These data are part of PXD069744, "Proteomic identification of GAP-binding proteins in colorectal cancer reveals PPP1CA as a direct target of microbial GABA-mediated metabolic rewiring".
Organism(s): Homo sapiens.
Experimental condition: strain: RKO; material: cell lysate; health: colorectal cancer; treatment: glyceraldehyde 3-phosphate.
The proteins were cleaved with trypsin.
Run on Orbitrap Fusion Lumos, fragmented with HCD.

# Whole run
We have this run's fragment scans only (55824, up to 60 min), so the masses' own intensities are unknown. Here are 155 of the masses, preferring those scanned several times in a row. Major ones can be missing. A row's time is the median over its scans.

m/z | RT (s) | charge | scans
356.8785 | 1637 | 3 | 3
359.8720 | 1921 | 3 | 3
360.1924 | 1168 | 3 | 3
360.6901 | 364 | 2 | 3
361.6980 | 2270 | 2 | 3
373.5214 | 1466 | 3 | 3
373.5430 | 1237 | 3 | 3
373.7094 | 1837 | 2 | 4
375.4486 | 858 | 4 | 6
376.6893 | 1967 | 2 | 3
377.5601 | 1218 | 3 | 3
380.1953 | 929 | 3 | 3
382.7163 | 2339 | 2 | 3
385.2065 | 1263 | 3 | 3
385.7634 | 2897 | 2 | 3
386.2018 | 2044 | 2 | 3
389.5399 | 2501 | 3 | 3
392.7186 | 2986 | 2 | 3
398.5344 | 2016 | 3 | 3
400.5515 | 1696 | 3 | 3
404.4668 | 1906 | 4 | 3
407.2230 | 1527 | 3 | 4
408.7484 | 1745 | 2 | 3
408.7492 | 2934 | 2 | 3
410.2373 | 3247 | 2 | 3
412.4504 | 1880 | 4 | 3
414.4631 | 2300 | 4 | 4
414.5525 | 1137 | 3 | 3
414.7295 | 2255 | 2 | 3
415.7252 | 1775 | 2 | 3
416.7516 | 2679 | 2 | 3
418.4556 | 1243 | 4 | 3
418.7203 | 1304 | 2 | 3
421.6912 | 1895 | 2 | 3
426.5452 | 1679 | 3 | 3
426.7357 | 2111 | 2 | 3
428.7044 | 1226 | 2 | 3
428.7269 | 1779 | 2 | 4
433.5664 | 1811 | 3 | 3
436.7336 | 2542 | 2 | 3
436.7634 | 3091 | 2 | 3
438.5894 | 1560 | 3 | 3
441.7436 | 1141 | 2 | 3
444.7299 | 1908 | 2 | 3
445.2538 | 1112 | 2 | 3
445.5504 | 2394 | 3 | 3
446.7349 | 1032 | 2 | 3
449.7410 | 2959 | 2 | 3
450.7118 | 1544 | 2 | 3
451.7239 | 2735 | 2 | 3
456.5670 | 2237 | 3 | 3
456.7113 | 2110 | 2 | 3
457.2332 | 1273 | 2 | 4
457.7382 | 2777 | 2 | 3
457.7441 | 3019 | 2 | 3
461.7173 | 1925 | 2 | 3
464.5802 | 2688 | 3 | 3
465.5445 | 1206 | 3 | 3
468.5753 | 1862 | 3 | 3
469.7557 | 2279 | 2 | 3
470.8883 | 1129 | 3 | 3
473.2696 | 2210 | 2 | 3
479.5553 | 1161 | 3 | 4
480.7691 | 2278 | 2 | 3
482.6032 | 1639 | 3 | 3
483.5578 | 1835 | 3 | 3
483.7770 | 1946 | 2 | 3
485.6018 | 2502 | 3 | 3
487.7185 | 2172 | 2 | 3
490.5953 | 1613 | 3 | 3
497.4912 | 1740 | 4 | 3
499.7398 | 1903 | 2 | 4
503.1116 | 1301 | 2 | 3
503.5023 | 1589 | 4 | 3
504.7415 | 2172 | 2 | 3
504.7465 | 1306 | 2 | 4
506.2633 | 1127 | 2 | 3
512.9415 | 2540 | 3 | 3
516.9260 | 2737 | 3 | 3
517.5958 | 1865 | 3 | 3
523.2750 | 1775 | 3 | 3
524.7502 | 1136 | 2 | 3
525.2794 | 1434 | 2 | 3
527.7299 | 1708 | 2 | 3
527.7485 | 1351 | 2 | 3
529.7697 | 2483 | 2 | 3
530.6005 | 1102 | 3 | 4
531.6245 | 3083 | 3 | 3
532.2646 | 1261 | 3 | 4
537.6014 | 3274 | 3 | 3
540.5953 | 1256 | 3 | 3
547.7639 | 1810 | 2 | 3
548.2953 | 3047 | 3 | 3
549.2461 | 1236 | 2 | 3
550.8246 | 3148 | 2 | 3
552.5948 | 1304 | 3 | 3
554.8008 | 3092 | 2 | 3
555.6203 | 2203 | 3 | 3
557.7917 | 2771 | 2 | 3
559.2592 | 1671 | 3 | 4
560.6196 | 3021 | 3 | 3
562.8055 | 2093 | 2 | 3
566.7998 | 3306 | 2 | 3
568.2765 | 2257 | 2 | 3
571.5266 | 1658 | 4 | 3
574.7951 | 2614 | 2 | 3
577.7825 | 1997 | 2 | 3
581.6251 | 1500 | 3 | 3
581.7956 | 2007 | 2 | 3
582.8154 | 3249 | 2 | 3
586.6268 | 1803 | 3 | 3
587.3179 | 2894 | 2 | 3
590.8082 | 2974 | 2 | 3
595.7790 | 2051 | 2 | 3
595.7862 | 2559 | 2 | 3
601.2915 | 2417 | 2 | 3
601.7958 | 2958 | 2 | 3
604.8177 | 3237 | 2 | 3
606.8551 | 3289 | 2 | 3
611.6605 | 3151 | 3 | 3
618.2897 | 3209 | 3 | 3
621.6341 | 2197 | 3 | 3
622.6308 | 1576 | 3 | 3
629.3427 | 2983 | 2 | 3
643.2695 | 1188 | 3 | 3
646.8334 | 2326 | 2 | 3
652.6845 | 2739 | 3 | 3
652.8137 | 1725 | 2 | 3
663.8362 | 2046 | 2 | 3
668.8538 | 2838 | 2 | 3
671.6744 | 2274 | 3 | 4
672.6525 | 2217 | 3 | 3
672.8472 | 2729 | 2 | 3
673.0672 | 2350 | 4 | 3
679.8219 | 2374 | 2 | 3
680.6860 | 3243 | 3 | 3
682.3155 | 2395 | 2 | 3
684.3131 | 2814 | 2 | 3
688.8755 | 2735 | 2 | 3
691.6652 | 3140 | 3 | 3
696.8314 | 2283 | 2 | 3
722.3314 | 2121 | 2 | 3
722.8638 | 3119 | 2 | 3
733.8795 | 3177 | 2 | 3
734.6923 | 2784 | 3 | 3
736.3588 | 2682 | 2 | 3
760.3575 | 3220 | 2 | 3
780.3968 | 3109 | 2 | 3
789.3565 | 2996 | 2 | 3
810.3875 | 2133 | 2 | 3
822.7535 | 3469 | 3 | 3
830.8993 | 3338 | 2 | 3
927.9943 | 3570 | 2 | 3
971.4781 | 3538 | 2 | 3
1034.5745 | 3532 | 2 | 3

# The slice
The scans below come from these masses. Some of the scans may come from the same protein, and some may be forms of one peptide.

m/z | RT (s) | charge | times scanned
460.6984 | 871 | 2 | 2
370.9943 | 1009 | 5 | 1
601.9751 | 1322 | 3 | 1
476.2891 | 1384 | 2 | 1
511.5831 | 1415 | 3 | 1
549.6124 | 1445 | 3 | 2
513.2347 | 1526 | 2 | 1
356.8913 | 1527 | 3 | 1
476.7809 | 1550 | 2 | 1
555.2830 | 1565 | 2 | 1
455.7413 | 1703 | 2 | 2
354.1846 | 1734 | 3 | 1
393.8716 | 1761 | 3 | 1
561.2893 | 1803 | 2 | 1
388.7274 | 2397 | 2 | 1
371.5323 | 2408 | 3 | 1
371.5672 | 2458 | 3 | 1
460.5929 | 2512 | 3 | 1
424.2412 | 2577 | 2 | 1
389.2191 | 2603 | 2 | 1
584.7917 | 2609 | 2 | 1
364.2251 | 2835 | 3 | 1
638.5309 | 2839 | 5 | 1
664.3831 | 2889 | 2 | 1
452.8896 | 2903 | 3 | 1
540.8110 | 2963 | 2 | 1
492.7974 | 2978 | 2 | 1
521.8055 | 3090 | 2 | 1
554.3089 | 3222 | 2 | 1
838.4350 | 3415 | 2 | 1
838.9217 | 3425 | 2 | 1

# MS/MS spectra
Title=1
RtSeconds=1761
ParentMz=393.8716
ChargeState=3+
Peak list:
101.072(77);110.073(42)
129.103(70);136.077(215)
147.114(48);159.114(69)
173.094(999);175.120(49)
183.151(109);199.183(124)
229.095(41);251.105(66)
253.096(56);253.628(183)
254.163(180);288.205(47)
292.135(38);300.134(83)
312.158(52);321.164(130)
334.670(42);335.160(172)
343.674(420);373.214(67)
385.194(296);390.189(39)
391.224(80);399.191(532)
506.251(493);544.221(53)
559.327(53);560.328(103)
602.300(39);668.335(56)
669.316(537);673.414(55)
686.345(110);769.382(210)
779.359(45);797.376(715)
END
Fragment assignments:
m/z 173.09: y2 +PG
m/z 254.16: b2 +RP
m/z 391.22: b3 +H
m/z 506.25: b4 +D
m/z 253.63: b4 2+
m/z 669.32: b5 +Y
m/z 335.16: b5 2+
m/z 797.38: b6 +Q
m/z 399.19: b6 2+
m/z 373.21: b3-H2O
m/z 779.36: b6-H2O
m/z 390.19: b6-H2O 2+
m/z 769.38: a6
m/z 253.10: int(HD)
m/z 544.22: int(HDYQ)
m/z 101.07: imm(Q)
m/z 110.07: imm(H)
m/z 136.08: imm(Y)
First choice: RPHDYQPLPG
Confidence: near certain, 99%
Lower-ranked matches: -

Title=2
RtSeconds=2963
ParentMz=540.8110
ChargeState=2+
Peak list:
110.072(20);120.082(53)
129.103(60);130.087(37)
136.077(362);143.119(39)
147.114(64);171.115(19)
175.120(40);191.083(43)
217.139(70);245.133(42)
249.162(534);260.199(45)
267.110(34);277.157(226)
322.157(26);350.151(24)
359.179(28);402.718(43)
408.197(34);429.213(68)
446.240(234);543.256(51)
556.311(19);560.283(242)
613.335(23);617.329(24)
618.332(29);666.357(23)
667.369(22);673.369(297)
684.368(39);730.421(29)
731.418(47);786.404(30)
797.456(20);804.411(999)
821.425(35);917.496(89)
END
Fragment assignments: none
First choice: none found

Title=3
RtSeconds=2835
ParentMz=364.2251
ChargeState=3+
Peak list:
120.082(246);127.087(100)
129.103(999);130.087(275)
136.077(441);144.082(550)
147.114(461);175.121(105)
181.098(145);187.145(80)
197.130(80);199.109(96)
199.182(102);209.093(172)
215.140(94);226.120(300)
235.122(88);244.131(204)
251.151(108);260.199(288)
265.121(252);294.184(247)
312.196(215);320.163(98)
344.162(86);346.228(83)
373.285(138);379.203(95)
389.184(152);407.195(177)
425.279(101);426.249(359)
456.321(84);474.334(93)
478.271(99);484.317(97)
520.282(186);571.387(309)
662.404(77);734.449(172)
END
Fragment assignments:
m/z 147.11: y1 +K
m/z 260.20: y2 +L
m/z 373.29: y3 +L
m/z 187.15: y3 2+
m/z 474.33: y4 +T
m/z 571.39: y5 +P
m/z 734.45: y6 +Y
m/z 520.28: b4
m/z 129.10: y1-H2O
m/z 130.09: y1-NH3
m/z 456.32: y4-H2O
m/z 294.18: int(PTL-H2O)
m/z 312.20: int(PTL)
m/z 407.20: int(DKY)
m/z 425.28: int(PTLL)
m/z 136.08: imm(Y)
First choice: LDKYPTLLK
Confidence: near certain, 99%
Lower-ranked matches: -

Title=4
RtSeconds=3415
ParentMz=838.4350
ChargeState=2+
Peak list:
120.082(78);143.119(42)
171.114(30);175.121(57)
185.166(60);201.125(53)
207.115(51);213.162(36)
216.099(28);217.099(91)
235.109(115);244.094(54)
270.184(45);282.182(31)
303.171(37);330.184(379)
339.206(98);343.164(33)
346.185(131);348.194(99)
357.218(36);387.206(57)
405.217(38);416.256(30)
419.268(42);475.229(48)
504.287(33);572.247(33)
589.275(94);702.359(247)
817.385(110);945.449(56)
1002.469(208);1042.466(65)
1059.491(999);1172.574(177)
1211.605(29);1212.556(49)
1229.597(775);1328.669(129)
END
Fragment assignments:
m/z 175.12: y1 +R
m/z 346.19: y3 +GN
m/z 475.23: y4 +E
m/z 589.28: y5 +N
m/z 702.36: y6 +L
m/z 817.39: y7 +D
m/z 945.45: y8 +Q
m/z 1002.47: y9 +G
m/z 1059.49: y10 +G
m/z 1172.57: y11 +I
m/z 1229.60: y12 +G
m/z 1328.67: y13 +V
m/z 235.11: b2 +FS
m/z 348.19: b3 +L
m/z 504.29: b5 +VG
m/z 572.25: y5-NH3
m/z 1042.47: y10-NH3
m/z 217.10: b2-H2O
m/z 330.18: b3-H2O
m/z 207.12: a2
m/z 143.12: int(GI-CO)
m/z 171.11: int(GI)
m/z 185.17: int(LV-CO)
m/z 201.13: int(SL)
m/z 213.16: int(LV)
m/z 216.10: int(QD-CO)
m/z 244.09: int(QD)
m/z 270.18: int(LVG)
m/z 343.16: int(DLN)
m/z 357.22: int(SLVG)
m/z 120.08: imm(F)
First choice: FSLVGIGGQDLNEGNR
Confidence: near certain, 99%
Lower-ranked matches: -

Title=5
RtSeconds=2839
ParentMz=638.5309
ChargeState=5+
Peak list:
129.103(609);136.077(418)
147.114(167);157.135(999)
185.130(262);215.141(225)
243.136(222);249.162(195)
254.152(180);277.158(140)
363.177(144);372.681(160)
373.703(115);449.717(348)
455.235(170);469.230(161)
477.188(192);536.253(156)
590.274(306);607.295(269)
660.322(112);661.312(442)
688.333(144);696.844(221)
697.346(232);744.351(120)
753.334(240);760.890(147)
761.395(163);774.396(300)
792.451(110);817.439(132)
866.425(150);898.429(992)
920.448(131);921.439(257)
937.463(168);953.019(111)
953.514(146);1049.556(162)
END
Fragment assignments:
m/z 147.11: y1 +K
m/z 536.25: y4 +C(cam)TQ
m/z 607.30: y5 +A
m/z 744.35: y6 +H
m/z 372.68: y6 2+
m/z 898.43: y8 +PG
m/z 449.72: y8 2+
m/z 185.13: b2 +AL
m/z 661.31: b6
m/z 774.40: b7 +I
m/z 937.46: b8 +Y
m/z 469.23: b8 2+
m/z 129.10: y1-H2O
m/z 254.15: b3-H2O
m/z 660.32: b12-H2O 2+
m/z 157.14: a2
m/z 215.14: int(TL)
m/z 243.14: int(LE)
m/z 249.16: int(IY-CO)
m/z 277.16: int(IY)
m/z 477.19: int(SDHH)
m/z 136.08: imm(Y)
First choice: ALSDHHIYLEGTLLKPNM(cam)VTPGHAC(cam)TQK
Confidence: long shot, 30%
Lower-ranked matches: anything else - likely, 70%

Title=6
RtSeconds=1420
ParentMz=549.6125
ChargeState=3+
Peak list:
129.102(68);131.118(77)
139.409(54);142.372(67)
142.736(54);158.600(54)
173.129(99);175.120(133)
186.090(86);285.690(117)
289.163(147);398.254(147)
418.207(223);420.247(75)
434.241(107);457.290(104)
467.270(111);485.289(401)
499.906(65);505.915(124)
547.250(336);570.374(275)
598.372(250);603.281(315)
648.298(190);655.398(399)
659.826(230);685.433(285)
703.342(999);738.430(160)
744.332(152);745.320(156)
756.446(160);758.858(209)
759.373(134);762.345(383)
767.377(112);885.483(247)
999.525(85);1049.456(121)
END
Fragment assignments:
m/z 175.12: y1 +R
m/z 289.16: y2 +N
m/z 418.21: y3 +E
m/z 547.25: y4 +E
m/z 648.30: y5 +T
m/z 762.35: y6 +N
m/z 1049.46: y9 +GTE
m/z 398.25: b3 +RLQ
m/z 485.29: b4 +S
m/z 598.37: b5 +I
m/z 655.40: b6 +G
m/z 756.45: b7 +T
m/z 885.48: b8 +E
m/z 999.53: b9 +N
m/z 744.33: y6-H2O
m/z 745.32: y6-NH3
m/z 467.27: b4-H2O
m/z 738.43: b7-H2O
m/z 434.24: b8-H2O 2+
m/z 457.29: a4
m/z 570.37: a5
First choice: RLQSIGTENTEENR
Confidence: near certain, 99%
Lower-ranked matches: -

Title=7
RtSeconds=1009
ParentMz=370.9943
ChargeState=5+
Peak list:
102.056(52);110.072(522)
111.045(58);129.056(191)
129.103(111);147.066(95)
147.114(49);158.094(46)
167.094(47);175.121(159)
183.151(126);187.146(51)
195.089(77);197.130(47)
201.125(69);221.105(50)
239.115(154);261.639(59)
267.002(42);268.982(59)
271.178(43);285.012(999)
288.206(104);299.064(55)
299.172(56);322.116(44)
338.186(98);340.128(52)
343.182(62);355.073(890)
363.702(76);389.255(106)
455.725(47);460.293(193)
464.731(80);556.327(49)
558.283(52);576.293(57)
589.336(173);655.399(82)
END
Fragment assignments:
m/z 175.12: y1 +R
m/z 288.21: y2 +L
m/z 389.26: y3 +T
m/z 460.29: y4 +A
m/z 589.34: y5 +E
m/z 363.70: y6 2+ +H
m/z 464.73: y8 2+ +SD
m/z 239.12: b2 +TH
m/z 338.19: b3 +V
m/z 576.29: b5 +TH
m/z 158.09: y1-NH3
m/z 271.18: y2-NH3
m/z 455.73: y8-H2O 2+
m/z 221.11: b2-H2O
m/z 558.28: b5-H2O
m/z 322.12: int(SDH-H2O)
m/z 340.13: int(SDH)
m/z 102.06: imm(E)
m/z 110.07: imm(H)
First choice: THVTHHPISDHEATLR
Confidence: toss-up, 50%
Lower-ranked matches: THVTHHPLSDHEATLR - toss-up, 50%
I/L variants: identical fragment masses.

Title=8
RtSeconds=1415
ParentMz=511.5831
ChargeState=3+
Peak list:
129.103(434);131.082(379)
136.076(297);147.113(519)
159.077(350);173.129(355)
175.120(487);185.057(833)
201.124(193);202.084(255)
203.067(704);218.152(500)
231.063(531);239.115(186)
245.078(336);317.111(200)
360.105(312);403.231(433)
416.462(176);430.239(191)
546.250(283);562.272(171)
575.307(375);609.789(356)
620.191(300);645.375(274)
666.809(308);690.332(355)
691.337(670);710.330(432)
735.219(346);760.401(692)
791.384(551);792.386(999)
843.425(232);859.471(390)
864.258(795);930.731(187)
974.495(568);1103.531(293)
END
Fragment assignments:
m/z 175.12: y1 +R
m/z 403.23: y3 +VE
m/z 645.38: y5 +NK
m/z 760.40: y6 +D
m/z 859.47: y7 +V
m/z 430.24: y7 2+
m/z 974.50: y8 +D
m/z 1103.53: y9 +E
m/z 609.79: y10 2+ +D
m/z 666.81: y11 2+ +N
m/z 710.33: y12 2+ +S
m/z 201.12: b2 +IS
m/z 173.13: a2
m/z 317.11: int(SND)
m/z 360.11: int(DED)
First choice: ISNDEDVDNKVER
Confidence: near certain, 99%
Lower-ranked matches: -

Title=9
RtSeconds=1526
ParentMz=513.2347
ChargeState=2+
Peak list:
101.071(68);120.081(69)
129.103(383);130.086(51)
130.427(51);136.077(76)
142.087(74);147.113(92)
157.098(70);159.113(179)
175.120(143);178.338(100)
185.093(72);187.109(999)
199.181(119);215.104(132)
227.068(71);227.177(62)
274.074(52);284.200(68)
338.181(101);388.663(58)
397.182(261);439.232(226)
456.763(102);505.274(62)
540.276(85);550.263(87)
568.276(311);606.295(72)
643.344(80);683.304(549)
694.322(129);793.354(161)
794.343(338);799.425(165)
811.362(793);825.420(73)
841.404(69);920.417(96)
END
Fragment assignments:
m/z 175.12: y1 +R
m/z 338.18: y2 +Y
m/z 439.23: y3 +T
m/z 568.28: y4 +E
m/z 683.30: y5 +D
m/z 811.36: y6 +Q
m/z 215.10: b2 +DV
m/z 550.26: y4-H2O
m/z 793.35: y6-H2O
m/z 794.34: y6-NH3
m/z 397.18: y6-H2O 2+
m/z 187.11: a2
m/z 101.07: imm(Q)
m/z 136.08: imm(Y)
First choice: DVQDETYR
Confidence: near certain, 99%
Lower-ranked matches: -

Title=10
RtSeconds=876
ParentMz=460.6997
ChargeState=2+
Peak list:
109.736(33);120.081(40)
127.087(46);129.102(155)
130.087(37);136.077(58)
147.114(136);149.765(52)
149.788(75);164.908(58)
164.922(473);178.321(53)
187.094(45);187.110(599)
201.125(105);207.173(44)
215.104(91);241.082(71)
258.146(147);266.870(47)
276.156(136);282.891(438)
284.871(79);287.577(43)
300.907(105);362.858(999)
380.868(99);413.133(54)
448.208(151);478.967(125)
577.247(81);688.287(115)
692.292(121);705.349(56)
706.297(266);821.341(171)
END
Fragment assignments:
m/z 147.11: y1 +K
m/z 276.16: y2 +E
m/z 448.21: y4 +GD
m/z 577.25: y5 +E
m/z 706.30: y6 +E
m/z 215.10: b2 +DV
m/z 129.10: y1-H2O
m/z 130.09: y1-NH3
m/z 258.15: y2-H2O
m/z 688.29: y6-H2O
m/z 187.11: a2
First choice: DVEEGDEK
Confidence: near certain, 99%
Lower-ranked matches: -

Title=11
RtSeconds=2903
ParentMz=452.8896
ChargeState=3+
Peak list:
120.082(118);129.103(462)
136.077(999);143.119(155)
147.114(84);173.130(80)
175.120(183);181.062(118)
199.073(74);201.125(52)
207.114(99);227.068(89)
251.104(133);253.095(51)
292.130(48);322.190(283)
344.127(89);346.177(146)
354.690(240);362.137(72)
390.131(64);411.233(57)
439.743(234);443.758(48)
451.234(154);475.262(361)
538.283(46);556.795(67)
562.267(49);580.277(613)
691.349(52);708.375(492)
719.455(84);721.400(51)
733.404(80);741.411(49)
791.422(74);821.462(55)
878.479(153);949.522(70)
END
Fragment assignments:
m/z 175.12: y1 +R
m/z 322.19: y2 +F
m/z 451.23: y3 +E
m/z 580.28: y4 +E
m/z 708.38: y5 +K
m/z 354.69: y5 2+
m/z 821.46: y6 +L
m/z 411.23: y6 2+
m/z 878.48: y7 +G
m/z 439.74: y7 2+
m/z 949.52: y8 +A
m/z 475.26: y8 2+
m/z 556.80: y9 2+ +Y
m/z 562.27: y4-H2O
m/z 691.35: y5-NH3
m/z 346.18: y5-NH3 2+
m/z 227.07: b2-H2O
m/z 390.13: b3-H2O
m/z 292.13: int(YAG)
m/z 120.08: imm(F)
m/z 136.08: imm(Y)
First choice: EDYAGLKEEFR
Confidence: near certain, 99%
Lower-ranked matches: -

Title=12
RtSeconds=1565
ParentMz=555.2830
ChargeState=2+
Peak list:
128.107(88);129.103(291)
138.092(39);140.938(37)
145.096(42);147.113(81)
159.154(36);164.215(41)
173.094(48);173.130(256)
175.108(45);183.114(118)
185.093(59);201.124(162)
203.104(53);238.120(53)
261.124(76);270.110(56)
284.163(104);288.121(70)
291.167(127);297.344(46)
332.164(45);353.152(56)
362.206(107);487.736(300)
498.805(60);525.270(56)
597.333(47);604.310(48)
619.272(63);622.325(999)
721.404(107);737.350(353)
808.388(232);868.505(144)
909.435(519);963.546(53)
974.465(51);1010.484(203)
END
Fragment assignments:
m/z 147.11: y1 +K
m/z 291.17: y3 +SG
m/z 362.21: y4 +A
m/z 525.27: y5 +Y
m/z 622.33: y6 +P
m/z 737.35: y7 +D
m/z 808.39: y8 +A
m/z 909.44: y9 +T
m/z 1010.48: y10 +T
m/z 201.12: b2 +VT
m/z 129.10: y1-H2O
m/z 604.31: y6-H2O
m/z 183.11: b2-H2O
m/z 284.16: b3-H2O
m/z 173.13: a2
m/z 145.10: int(TA-CO)
m/z 173.09: int(TA)
m/z 175.11: int(TT-CO)
m/z 185.09: int(TT-H2O)
m/z 203.10: int(TT)
m/z 261.12: int(PY)
m/z 270.11: int(TAD-H2O)
m/z 288.12: int(TAD)
m/z 332.16: int(PYA)
First choice: VTTADPYASGK
Confidence: near certain, 99%
Lower-ranked matches: -

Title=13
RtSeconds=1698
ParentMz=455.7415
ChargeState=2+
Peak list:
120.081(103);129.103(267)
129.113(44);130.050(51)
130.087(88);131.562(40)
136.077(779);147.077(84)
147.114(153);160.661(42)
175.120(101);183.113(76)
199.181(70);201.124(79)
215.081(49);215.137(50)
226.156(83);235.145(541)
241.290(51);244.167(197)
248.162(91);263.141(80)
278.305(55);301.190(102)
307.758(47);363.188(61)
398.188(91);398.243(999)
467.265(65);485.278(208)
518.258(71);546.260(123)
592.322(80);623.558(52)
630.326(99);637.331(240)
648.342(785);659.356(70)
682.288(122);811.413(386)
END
Fragment assignments:
m/z 147.11: y1 +K
m/z 244.17: y2 +P
m/z 301.19: y3 +G
m/z 398.24: y4 +P
m/z 485.28: y5 +S
m/z 648.34: y6 +Y
m/z 811.41: y7 +Y
m/z 263.14: b2 +VY
m/z 129.10: y1-H2O
m/z 130.09: y1-NH3
m/z 226.16: y2-H2O
m/z 467.27: y5-H2O
m/z 630.33: y6-H2O
m/z 235.15: a2
m/z 136.08: imm(Y)
First choice: VYYSPGPK
Confidence: near certain, 99%
Lower-ranked matches: -

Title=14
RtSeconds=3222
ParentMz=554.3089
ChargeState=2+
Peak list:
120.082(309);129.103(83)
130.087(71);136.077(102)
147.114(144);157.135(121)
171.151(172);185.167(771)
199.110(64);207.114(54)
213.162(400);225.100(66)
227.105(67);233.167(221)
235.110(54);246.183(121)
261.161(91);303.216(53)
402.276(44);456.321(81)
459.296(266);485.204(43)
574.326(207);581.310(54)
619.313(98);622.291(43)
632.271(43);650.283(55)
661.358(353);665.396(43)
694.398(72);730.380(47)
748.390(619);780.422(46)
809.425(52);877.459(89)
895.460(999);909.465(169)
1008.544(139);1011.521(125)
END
Fragment assignments:
m/z 147.11: y1 +K
m/z 246.18: y2 +V
m/z 402.28: y4 +GV
m/z 459.30: y5 +G
m/z 574.33: y6 +N(deam)
m/z 661.36: y7 +S
m/z 748.39: y8 +S
m/z 895.46: y9 +F
m/z 1008.54: y10 +L
m/z 213.16: b2 +VL
m/z 129.10: y1-H2O
m/z 130.09: y1-NH3
m/z 730.38: y8-H2O
m/z 185.17: a2
m/z 207.11: int(FS-CO)
m/z 233.17: int(LF-CO)
m/z 235.11: int(FS)
m/z 261.16: int(LF)
m/z 120.08: imm(F)
First choice: VLFSSN(deam)GGVVK
Confidence: near certain, 99%
Lower-ranked matches: -

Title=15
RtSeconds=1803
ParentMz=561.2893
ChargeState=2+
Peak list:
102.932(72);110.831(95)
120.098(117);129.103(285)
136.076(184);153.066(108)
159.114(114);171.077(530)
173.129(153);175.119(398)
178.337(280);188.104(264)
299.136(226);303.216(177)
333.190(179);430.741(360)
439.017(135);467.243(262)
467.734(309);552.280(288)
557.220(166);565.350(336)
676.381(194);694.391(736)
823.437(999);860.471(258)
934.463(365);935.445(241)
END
Fragment assignments:
m/z 175.12: y1 +R
m/z 303.22: y2 +K
m/z 565.35: y4 +YV
m/z 694.39: y5 +E
m/z 823.44: y6 +E
m/z 171.08: b2 +(fo)-AA
m/z 299.14: b3 +Q
m/z 557.22: b5 +EE
m/z 676.38: y5-H2O
m/z 934.46: y7-NH3
m/z 467.24: y7-H2O 2+
m/z 467.73: y7-NH3 2+
m/z 153.07: b2-H2O
m/z 552.28: precursor-H2O 2+
m/z 136.08: imm(Y)
First choice: (fo)-AAQEEYVKR
Confidence: very likely, 90%
Lower-ranked matches: -

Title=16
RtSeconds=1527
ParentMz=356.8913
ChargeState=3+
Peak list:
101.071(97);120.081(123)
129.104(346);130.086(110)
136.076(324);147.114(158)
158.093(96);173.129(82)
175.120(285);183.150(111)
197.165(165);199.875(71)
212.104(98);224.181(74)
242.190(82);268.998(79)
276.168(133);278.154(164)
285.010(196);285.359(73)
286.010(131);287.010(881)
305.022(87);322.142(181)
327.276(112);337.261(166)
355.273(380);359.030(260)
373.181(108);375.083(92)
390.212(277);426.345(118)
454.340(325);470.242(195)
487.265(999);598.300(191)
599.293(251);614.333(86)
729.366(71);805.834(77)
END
Fragment assignments:
m/z 175.12: y1 +R
m/z 276.17: y2 +T
m/z 390.21: y3 +N
m/z 487.27: y4 +P
m/z 242.19: b2 +KL
m/z 355.27: b3 +I
m/z 454.34: b4 +V
m/z 158.09: y1-NH3
m/z 373.18: y3-NH3
m/z 470.24: y4-NH3
m/z 598.30: y5-NH3
m/z 224.18: b2-H2O
m/z 337.26: b3-H2O
m/z 327.28: a3
m/z 426.35: a4
m/z 212.10: int(PN)
m/z 101.07: imm(Q)
First choice: KLIVQPNTR
Confidence: near certain, 99%
Lower-ranked matches: -

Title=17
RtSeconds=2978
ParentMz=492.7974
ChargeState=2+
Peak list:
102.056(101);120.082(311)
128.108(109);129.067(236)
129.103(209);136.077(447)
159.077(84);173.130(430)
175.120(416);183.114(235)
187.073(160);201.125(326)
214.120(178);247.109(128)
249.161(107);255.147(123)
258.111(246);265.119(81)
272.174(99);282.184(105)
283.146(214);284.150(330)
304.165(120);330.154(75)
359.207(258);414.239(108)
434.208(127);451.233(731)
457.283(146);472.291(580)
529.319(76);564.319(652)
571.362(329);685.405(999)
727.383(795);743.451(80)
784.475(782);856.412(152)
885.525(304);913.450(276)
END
Fragment assignments:
m/z 175.12: y1 +R
m/z 272.17: y2 +P
m/z 359.21: y3 +S
m/z 472.29: y4 +L
m/z 571.36: y5 +V
m/z 685.41: y6 +N
m/z 784.48: y7 +V
m/z 885.53: y8 +T
m/z 201.13: b2 +VT
m/z 414.24: b4 +VN
m/z 255.15: y2-NH3
m/z 183.11: b2-H2O
m/z 282.18: b3-H2O
m/z 173.13: a2
m/z 214.12: int(VN)
First choice: VTVNVLSPR
Confidence: near certain, 99%
Lower-ranked matches: -
Probably co-isolated: AGEYIFER/2 at m/z 492.75, with b2 129.07, b3 258.11, y2 304.17, y3 451.23, y4 564.32, y5 727.38, y7 913.45

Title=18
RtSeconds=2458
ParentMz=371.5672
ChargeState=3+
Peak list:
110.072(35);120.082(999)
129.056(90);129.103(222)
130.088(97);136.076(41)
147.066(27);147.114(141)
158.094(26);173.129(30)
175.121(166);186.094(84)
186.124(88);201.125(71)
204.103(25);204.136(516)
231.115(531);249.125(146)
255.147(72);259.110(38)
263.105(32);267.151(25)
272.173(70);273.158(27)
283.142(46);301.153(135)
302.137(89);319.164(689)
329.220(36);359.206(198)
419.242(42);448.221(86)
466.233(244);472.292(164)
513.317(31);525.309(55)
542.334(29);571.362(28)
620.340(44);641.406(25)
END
Relative to scan 17, this peptide measures about 128.10 Da heavier. The peaks in common include scan 17's y1, y2, y3, y4 and y5. Shifted by that mass: scan 17's b2 to 329.22 (b3 here), b4 to 542.33 (b5 here).
Fragment assignments:
m/z 175.12: y1 +R
m/z 272.17: y2 +P
m/z 359.21: y3 +S
m/z 472.29: y4 +L
m/z 571.36: y5 +V
m/z 329.22: b3 +KVT
m/z 542.33: b5 +VN
m/z 641.41: b6 +V
m/z 158.09: y1-NH3
m/z 255.15: y2-NH3
m/z 525.31: b5-NH3
First choice: KVTVNVLSPR
Confidence: near certain, 99%
Lower-ranked matches: -

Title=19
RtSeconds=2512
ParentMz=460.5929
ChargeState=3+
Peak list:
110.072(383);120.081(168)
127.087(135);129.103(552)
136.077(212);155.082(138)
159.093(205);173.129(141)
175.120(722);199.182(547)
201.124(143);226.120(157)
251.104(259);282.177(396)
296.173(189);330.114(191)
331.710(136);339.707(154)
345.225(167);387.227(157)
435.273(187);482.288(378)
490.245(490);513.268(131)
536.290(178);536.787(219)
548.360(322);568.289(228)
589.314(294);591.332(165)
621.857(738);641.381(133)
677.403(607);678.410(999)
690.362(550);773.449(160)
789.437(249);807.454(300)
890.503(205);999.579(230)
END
Fragment assignments:
m/z 175.12: y1 +R
m/z 490.25: y3 +WE
m/z 589.31: y4 +V
m/z 690.36: y5 +T
m/z 789.44: y6 +V
m/z 999.58: y8 +PI
m/z 621.86: y10 2+ +SR
m/z 296.17: b5 2+
m/z 773.45: b7-H2O
m/z 387.23: b7-H2O 2+
m/z 110.07: imm(H)
m/z 159.09: imm(W)
First choice: HSRPIVTVWER
Confidence: near certain, 99%
Lower-ranked matches: -

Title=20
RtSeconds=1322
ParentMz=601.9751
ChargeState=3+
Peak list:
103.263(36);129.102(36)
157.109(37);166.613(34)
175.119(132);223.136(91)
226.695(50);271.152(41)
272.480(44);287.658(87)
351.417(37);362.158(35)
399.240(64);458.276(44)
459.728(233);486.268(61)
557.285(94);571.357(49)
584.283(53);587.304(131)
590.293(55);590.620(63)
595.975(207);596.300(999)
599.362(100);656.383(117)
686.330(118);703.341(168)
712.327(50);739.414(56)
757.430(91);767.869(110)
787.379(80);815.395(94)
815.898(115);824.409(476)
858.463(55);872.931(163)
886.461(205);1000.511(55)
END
Fragment assignments:
m/z 175.12: y1 +R
m/z 223.14: y3 2+ +NR
m/z 287.66: y4 2+ +E
m/z 703.34: y5 +E
m/z 459.73: y7 2+ +NT
m/z 767.87: y13 2+
m/z 824.41: y14 2+ +L
m/z 399.24: b3 +RLQ(deam)
m/z 486.27: b4 +S
m/z 599.36: b5 +I
m/z 656.38: b6 +G
m/z 757.43: b7 +T
m/z 886.46: b8 +E
m/z 1000.51: b9 +N
m/z 815.40: b14 2+
m/z 157.11: y1-H2O
m/z 557.29: y4-NH3
m/z 686.33: y5-NH3
m/z 787.38: y6-NH3
m/z 815.90: y14-NH3 2+
m/z 739.41: b7-H2O
m/z 458.28: a4
m/z 571.36: a5
m/z 595.98: precursor-H2O 3+
m/z 596.30: precursor-NH3 3+
m/z 271.15: int(NR)
First choice: RLQ(deam)SIGTENTEENRR
Confidence: near certain, 98%
Lower-ranked matches: -

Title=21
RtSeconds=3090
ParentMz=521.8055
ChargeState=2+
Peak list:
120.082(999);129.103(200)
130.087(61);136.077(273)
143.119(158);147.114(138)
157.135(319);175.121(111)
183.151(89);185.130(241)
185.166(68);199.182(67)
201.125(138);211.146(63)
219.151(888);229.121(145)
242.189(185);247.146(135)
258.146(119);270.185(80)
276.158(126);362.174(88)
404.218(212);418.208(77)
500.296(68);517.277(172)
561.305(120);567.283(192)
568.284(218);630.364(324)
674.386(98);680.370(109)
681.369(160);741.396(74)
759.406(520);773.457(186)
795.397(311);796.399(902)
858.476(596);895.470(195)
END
Fragment assignments:
m/z 175.12: y1 +R
m/z 418.21: y3 +NE
m/z 517.28: y4 +V
m/z 630.36: y5 +L
m/z 759.41: y6 +Q(deam)
m/z 858.48: y7 +V
m/z 185.13: b2 +AI
m/z 741.40: y6-H2O
m/z 157.14: a2
First choice: AIVQ(deam)LVNER
Confidence: near certain, 99%
Lower-ranked matches: -

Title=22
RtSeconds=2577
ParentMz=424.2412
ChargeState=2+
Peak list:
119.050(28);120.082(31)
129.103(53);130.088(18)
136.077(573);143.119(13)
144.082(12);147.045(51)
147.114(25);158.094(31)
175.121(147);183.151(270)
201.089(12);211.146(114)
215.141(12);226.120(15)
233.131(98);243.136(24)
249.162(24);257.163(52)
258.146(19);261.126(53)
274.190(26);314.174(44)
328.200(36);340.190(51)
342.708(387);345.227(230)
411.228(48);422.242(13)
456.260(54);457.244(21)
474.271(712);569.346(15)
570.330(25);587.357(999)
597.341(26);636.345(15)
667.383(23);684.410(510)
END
Fragment assignments:
m/z 175.12: y1 +R
m/z 345.23: y3 +GL
m/z 474.27: y4 +E
m/z 158.09: y1-NH3
m/z 328.20: y3-NH3
m/z 456.26: y4-H2O
m/z 457.24: y4-NH3
m/z 249.16: a2
m/z 136.08: imm(Y)
First choice: LYPEGLR
Confidence: very likely, 85%
Lower-ranked matches: anything else - long shot, 15%

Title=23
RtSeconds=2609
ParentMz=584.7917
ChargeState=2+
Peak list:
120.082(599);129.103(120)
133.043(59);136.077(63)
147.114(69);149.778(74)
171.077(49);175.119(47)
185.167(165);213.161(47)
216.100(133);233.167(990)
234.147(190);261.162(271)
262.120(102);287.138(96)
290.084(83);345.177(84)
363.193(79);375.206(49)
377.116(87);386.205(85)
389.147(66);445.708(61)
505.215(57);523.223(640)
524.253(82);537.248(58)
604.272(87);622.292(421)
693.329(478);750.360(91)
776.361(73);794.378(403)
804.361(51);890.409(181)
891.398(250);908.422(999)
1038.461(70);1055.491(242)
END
Fragment assignments:
m/z 147.11: y1 +K
m/z 234.15: y2 +S
m/z 363.19: y3 +E
m/z 523.22: y4 +C(cam)
m/z 622.29: y5 +V
m/z 693.33: y6 +A
m/z 794.38: y7 +T
m/z 908.42: y8 +N
m/z 1055.49: y9 +F
m/z 261.16: b2 +LF
m/z 375.21: b3 +N
m/z 129.10: y1-H2O
m/z 345.18: y3-H2O
m/z 505.22: y4-H2O
m/z 776.36: y7-H2O
m/z 890.41: y8-H2O
m/z 891.40: y8-NH3
m/z 445.71: y8-H2O 2+
m/z 1038.46: y9-NH3
m/z 233.17: a2
m/z 216.10: int(NT)
m/z 262.12: int(FN)
m/z 287.14: int(NTA)
m/z 290.08: int(C(cam)E)
m/z 377.12: int(C(cam)ES)
m/z 386.21: int(NTAV)
m/z 120.08: imm(F)
m/z 133.04: imm(C(cam))
First choice: LFNTAVC(cam)ESK
Confidence: near certain, 99%
Lower-ranked matches: -

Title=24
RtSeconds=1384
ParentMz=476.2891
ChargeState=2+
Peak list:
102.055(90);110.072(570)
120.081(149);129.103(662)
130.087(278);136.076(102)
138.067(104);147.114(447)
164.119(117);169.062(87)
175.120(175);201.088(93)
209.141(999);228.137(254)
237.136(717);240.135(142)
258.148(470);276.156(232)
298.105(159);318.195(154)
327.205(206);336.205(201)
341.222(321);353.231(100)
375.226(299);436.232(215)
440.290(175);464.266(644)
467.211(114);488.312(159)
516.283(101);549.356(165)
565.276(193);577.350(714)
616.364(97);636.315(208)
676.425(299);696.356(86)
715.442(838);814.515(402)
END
Fragment assignments:
m/z 147.11: y1 +K
m/z 276.16: y2 +E
m/z 375.23: y3 +V
m/z 488.31: y4 +I
m/z 616.36: y5 +Q
m/z 715.44: y6 +V
m/z 814.52: y7 +V
m/z 237.14: b2 +HV
m/z 336.21: b3 +V
m/z 464.27: b4 +Q
m/z 577.35: b5 +I
m/z 676.43: b6 +V
m/z 129.10: y1-H2O
m/z 130.09: y1-NH3
m/z 258.15: y2-H2O
m/z 318.20: b3-H2O
m/z 209.14: a2
m/z 549.36: a5
m/z 228.14: int(VQ)
m/z 327.21: int(VVQ)
m/z 341.22: int(VQI)
m/z 440.29: int(VVQI)
m/z 102.06: imm(E)
m/z 110.07: imm(H)
First choice: HVVQIVEK
Confidence: near certain, 99%
Lower-ranked matches: -

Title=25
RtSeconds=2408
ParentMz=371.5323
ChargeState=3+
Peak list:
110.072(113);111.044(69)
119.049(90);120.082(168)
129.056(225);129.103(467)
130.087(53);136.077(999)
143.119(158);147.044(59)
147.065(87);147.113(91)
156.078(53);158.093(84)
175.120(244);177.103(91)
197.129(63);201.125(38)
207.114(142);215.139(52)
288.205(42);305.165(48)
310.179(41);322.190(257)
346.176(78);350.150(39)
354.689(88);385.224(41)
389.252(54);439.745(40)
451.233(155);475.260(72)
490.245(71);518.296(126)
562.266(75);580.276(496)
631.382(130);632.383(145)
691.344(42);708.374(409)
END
Compared with scan 11, the neutral mass is about 244.07 Da lighter. Shared peaks include scan 11's y1, y2, y3, y4, y5, y5 2+, y7 2+ and y8 2+.
Fragment assignments:
m/z 175.12: y1 +R
m/z 322.19: y2 +F
m/z 451.23: y3 +E
m/z 580.28: y4 +E
m/z 708.37: y5 +K
m/z 354.69: y5 2+
m/z 439.75: y7 2+ +GL
m/z 475.26: y8 2+ +A
m/z 158.09: y1-NH3
m/z 305.17: y2-NH3
m/z 562.27: y4-H2O
m/z 691.34: y5-NH3
m/z 346.18: y5-NH3 2+
m/z 207.11: a2
m/z 120.08: imm(F)
m/z 136.08: imm(Y)
First choice: YAGLKEEFR
Confidence: near certain, 99%
Lower-ranked matches: -

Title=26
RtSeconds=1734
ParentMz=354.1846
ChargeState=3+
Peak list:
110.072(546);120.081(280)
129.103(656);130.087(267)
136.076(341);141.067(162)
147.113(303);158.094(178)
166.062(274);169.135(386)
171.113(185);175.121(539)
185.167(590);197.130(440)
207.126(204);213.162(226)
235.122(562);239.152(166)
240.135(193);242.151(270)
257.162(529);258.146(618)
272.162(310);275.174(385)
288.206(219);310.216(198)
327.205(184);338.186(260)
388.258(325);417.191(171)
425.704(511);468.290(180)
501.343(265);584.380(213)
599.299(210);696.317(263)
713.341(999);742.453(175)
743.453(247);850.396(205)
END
Fragment assignments:
m/z 175.12: y1 +R
m/z 338.19: y2 +Y
m/z 599.30: y4 +NF
m/z 713.34: y5 +N
m/z 850.40: y6 +H
m/z 425.70: y6 2+
m/z 158.09: y1-NH3
m/z 696.32: y5-NH3
m/z 417.19: y6-NH3 2+
m/z 110.07: imm(H)
m/z 120.08: imm(F)
m/z 136.08: imm(Y)
First choice: IPHNNFYR
Confidence: near certain, 99%
Lower-ranked matches: -

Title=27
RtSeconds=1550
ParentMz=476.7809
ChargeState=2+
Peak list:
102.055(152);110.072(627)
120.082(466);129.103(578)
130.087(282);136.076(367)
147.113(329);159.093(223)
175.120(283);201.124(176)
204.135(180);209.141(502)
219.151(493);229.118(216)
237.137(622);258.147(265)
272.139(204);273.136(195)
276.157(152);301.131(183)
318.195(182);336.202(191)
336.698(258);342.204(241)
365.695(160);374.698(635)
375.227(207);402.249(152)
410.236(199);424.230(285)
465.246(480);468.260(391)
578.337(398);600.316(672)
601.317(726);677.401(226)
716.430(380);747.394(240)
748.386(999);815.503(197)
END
Relative to scan 24, the neutral mass is about 0.98 Da heavier. The peaks in common include that scan's b2, b3, y1, y2 and y3. Shifted by that mass: that scan's b4 to 465.25, b5 to 578.34, b6 to 677.40, y6 to 716.43, y7 to 815.50.
Fragment assignments:
m/z 147.11: y1 +K
m/z 276.16: y2 +E
m/z 375.23: y3 +V
m/z 716.43: y6 +VQ(deam)I
m/z 815.50: y7 +V
m/z 237.14: b2 +HV
m/z 336.20: b3 +V
m/z 465.25: b4 +Q(deam)
m/z 578.34: b5 +I
m/z 677.40: b6 +V
m/z 129.10: y1-H2O
m/z 130.09: y1-NH3
m/z 258.15: y2-H2O
m/z 600.32: y5-NH3
m/z 318.20: b3-H2O
m/z 209.14: a2
m/z 468.26: precursor-NH3 2+
m/z 201.12: int(VQ(deam)-CO)
m/z 229.12: int(VQ(deam))
m/z 342.20: int(VQ(deam)I)
m/z 102.06: imm(E)
m/z 110.07: imm(H)
First choice: HVVQ(deam)IVEK
Confidence: near certain, 98%
Lower-ranked matches: -

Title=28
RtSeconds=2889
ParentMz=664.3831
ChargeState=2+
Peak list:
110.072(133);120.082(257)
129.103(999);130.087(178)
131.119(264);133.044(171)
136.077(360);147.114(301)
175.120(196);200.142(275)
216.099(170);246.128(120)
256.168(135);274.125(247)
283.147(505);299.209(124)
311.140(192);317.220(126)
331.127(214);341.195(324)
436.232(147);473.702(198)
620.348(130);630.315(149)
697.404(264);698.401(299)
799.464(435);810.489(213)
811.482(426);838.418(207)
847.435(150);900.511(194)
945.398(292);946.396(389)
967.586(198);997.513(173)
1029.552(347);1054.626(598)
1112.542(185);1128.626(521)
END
Fragment assignments:
m/z 147.11: y1 +K
m/z 799.46: y7
m/z 900.51: y8 +T
m/z 1029.55: y9 +E
m/z 1128.63: y10 +V
m/z 200.14: b2 +AK
m/z 299.21: b3 +V
m/z 129.10: y1-H2O
m/z 130.09: y1-NH3
m/z 620.35: y11-NH3 2+
First choice: AKVETPLEEAIK
Confidence: near certain, 99%
Lower-ranked matches: -

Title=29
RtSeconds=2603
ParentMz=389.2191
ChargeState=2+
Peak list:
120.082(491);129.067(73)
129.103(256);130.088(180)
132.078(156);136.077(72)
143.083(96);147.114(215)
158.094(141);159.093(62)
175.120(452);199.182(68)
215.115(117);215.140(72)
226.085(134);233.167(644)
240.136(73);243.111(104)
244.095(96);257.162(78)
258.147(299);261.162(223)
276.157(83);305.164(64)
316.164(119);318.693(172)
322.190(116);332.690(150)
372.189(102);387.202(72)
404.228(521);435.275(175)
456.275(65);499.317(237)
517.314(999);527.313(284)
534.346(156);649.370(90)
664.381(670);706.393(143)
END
Fragment assignments:
m/z 175.12: y1 +R
m/z 322.19: y2 +F
m/z 435.28: y3 +I
m/z 534.35: y4 +V
m/z 649.37: y5 +N(deam)
m/z 706.39: y6 +G
m/z 129.07: b2 +AG
m/z 244.10: b3 +N(deam)
m/z 158.09: y1-NH3
m/z 305.16: y2-NH3
m/z 517.31: y4-NH3
m/z 226.09: b3-H2O
m/z 120.08: imm(F)
First choice: AGN(deam)VIFR
Confidence: near certain, 99%
Lower-ranked matches: -

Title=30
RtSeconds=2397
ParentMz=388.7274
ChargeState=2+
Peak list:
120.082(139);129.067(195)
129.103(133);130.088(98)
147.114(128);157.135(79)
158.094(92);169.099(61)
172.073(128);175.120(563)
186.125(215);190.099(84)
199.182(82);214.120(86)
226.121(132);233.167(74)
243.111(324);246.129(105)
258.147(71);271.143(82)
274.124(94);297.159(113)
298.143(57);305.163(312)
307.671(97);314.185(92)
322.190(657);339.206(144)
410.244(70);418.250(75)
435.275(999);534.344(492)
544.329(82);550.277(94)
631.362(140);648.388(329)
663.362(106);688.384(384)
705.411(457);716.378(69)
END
Relative to scan 29, the neutral mass is about 0.98 Da lighter. Recurring here: that scan's b2, y1, y2, y3 and y4. Shifted by that mass: scan 29's b3 to 243.11, y5 to 648.39, y6 to 705.41.
Fragment assignments:
m/z 175.12: y1 +R
m/z 322.19: y2 +F
m/z 435.28: y3 +I
m/z 534.34: y4 +V
m/z 648.39: y5 +N
m/z 705.41: y6 +G
m/z 129.07: b2 +AG
m/z 243.11: b3 +N
m/z 158.09: y1-NH3
m/z 305.16: y2-NH3
m/z 418.25: y3-NH3
m/z 631.36: y5-NH3
m/z 688.38: y6-NH3
m/z 172.07: int(GN)
m/z 186.13: int(NV-CO)
m/z 214.12: int(NV)
m/z 271.14: int(GNV)
m/z 120.08: imm(F)
First choice: AGNVIFR
Confidence: near certain, 99%
Lower-ranked matches: -

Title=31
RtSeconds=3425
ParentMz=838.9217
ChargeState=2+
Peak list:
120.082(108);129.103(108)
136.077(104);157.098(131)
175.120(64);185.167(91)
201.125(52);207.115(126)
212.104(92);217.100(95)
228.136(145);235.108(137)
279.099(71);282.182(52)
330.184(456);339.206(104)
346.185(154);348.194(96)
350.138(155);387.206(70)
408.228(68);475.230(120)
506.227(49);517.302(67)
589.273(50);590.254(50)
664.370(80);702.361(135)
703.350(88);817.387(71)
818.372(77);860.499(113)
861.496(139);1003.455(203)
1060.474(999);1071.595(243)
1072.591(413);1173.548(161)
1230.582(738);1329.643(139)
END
Relative to scan 4, this peptide measures about 0.97 Da heavier. The peaks in common include scan 4's b2, b3, y1, y3, y4, y5, y6 and y7. Moved by the same mass: that scan's y9 to 1003.46, y10 to 1060.47, y11 to 1173.55, y12 to 1230.58, y13 to 1329.64.
Fragment assignments:
m/z 175.12: y1 +R
m/z 346.19: y3 +GN
m/z 475.23: y4 +E
m/z 589.27: y5 +N
m/z 702.36: y6 +L
m/z 817.39: y7 +D
m/z 1003.46: y9 +GQ(deam)
m/z 1060.47: y10 +G
m/z 1173.55: y11 +I
m/z 1230.58: y12 +G
m/z 1329.64: y13 +V
m/z 235.11: b2 +FS
m/z 348.19: b3 +L
m/z 217.10: b2-H2O
m/z 330.18: b3-H2O
m/z 207.12: a2
m/z 129.10: int(VG-CO)
m/z 157.10: int(VG)
m/z 201.13: int(SL)
m/z 228.14: int(LN)
m/z 120.08: imm(F)
First choice: FSLVGIGGQ(deam)DLNEGNR
Confidence: very likely, 85%
Lower-ranked matches: FSLVGIGGQDLN(deam)EGNR - long shot, 10%
The peaks do not settle the modification site.

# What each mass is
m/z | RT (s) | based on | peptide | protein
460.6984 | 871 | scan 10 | DVEEGDEK | SBDS
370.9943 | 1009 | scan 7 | THVTHHPISDHEATLR (I or L uncertain) | HLA-B (or a close relative)
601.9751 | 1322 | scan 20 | RLQ(deam)SIGTENTEENRR | ALDOA
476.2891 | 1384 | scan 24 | HVVQIVEK | SCAF4
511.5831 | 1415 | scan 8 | ISNDEDVDNKVER | SARS1
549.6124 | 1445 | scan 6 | RLQSIGTENTEENR | ALDOA
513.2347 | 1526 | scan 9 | DVQDETYR | PUS1
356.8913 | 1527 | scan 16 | KLIVQPNTR | DPP3
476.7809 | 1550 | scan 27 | HVVQ(deam)IVEK | SCAF4
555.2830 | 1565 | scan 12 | VTTADPYASGK | MRPL19
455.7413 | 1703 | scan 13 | VYYSPGPK | SCO1
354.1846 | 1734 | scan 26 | IPHNNFYR | ABHD6
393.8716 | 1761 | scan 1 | RPHDYQPLPG | U2AF2
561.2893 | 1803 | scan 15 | (fo)-AAQEEYVKR | ALDOA
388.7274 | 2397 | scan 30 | AGNVIFR | OXCT1
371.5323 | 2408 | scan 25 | YAGLKEEFR | GSTO1
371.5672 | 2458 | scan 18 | KVTVNVLSPR | ICAM1
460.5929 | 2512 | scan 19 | HSRPIVTVWER | RPRD1A
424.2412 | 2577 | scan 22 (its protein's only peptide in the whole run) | LYPEGLR | ATP6V0D2 (rests on one peptide)
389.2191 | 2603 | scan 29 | AGN(deam)VIFR | OXCT1
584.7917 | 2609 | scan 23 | LFNTAVC(cam)ESK | NAA15
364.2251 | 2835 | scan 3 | LDKYPTLLK | ARHGEF7
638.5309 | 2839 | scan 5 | ALSDHHIYLEGTLLKPNM(cam)VTPGHAC(cam)TQK (only a guess) | ALDOA, if the peptide is right
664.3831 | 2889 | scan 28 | AKVETPLEEAIK | NAA15
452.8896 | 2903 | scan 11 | EDYAGLKEEFR | GSTO1
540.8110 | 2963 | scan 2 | unknown | -
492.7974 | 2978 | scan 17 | VTVNVLSPR | ICAM1
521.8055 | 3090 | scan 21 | AIVQ(deam)LVNER | PAFAH1B3
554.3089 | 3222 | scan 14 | VLFSSN(deam)GGVVK | PTBP1
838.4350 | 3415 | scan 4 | FSLVGIGGQDLNEGNR | LCP1
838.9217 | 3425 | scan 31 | FSLVGIGGQ(deam)DLNEGNR (site uncertain) | LCP1

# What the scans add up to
- Scans 6, 15 and 20: 3 peptides of Fructose-bisphosphate aldolase A (ALDOA, P04075). These scans cover residues 43-57 and 323-331 of its 364 residues. Scan 5 may belong here too.
- Scans 11 and 25: 2 peptides of Glutathione S-transferase omega-1 (GSTO1, P78417). These scans cover residues 137-147 of its 241 residues.
- Scans 17 and 18: 2 peptides of Intercellular adhesion molecule 1 (ICAM1, P05362). These scans cover residues 469-478 of its 532 residues.
- Scans 23 and 28: 2 peptides of N-alpha-acetyltransferase 15, NatA auxiliary subunit (NAA15, Q9BXJ9). These scans cover residues 648-659 and 715-724 of its 866 residues.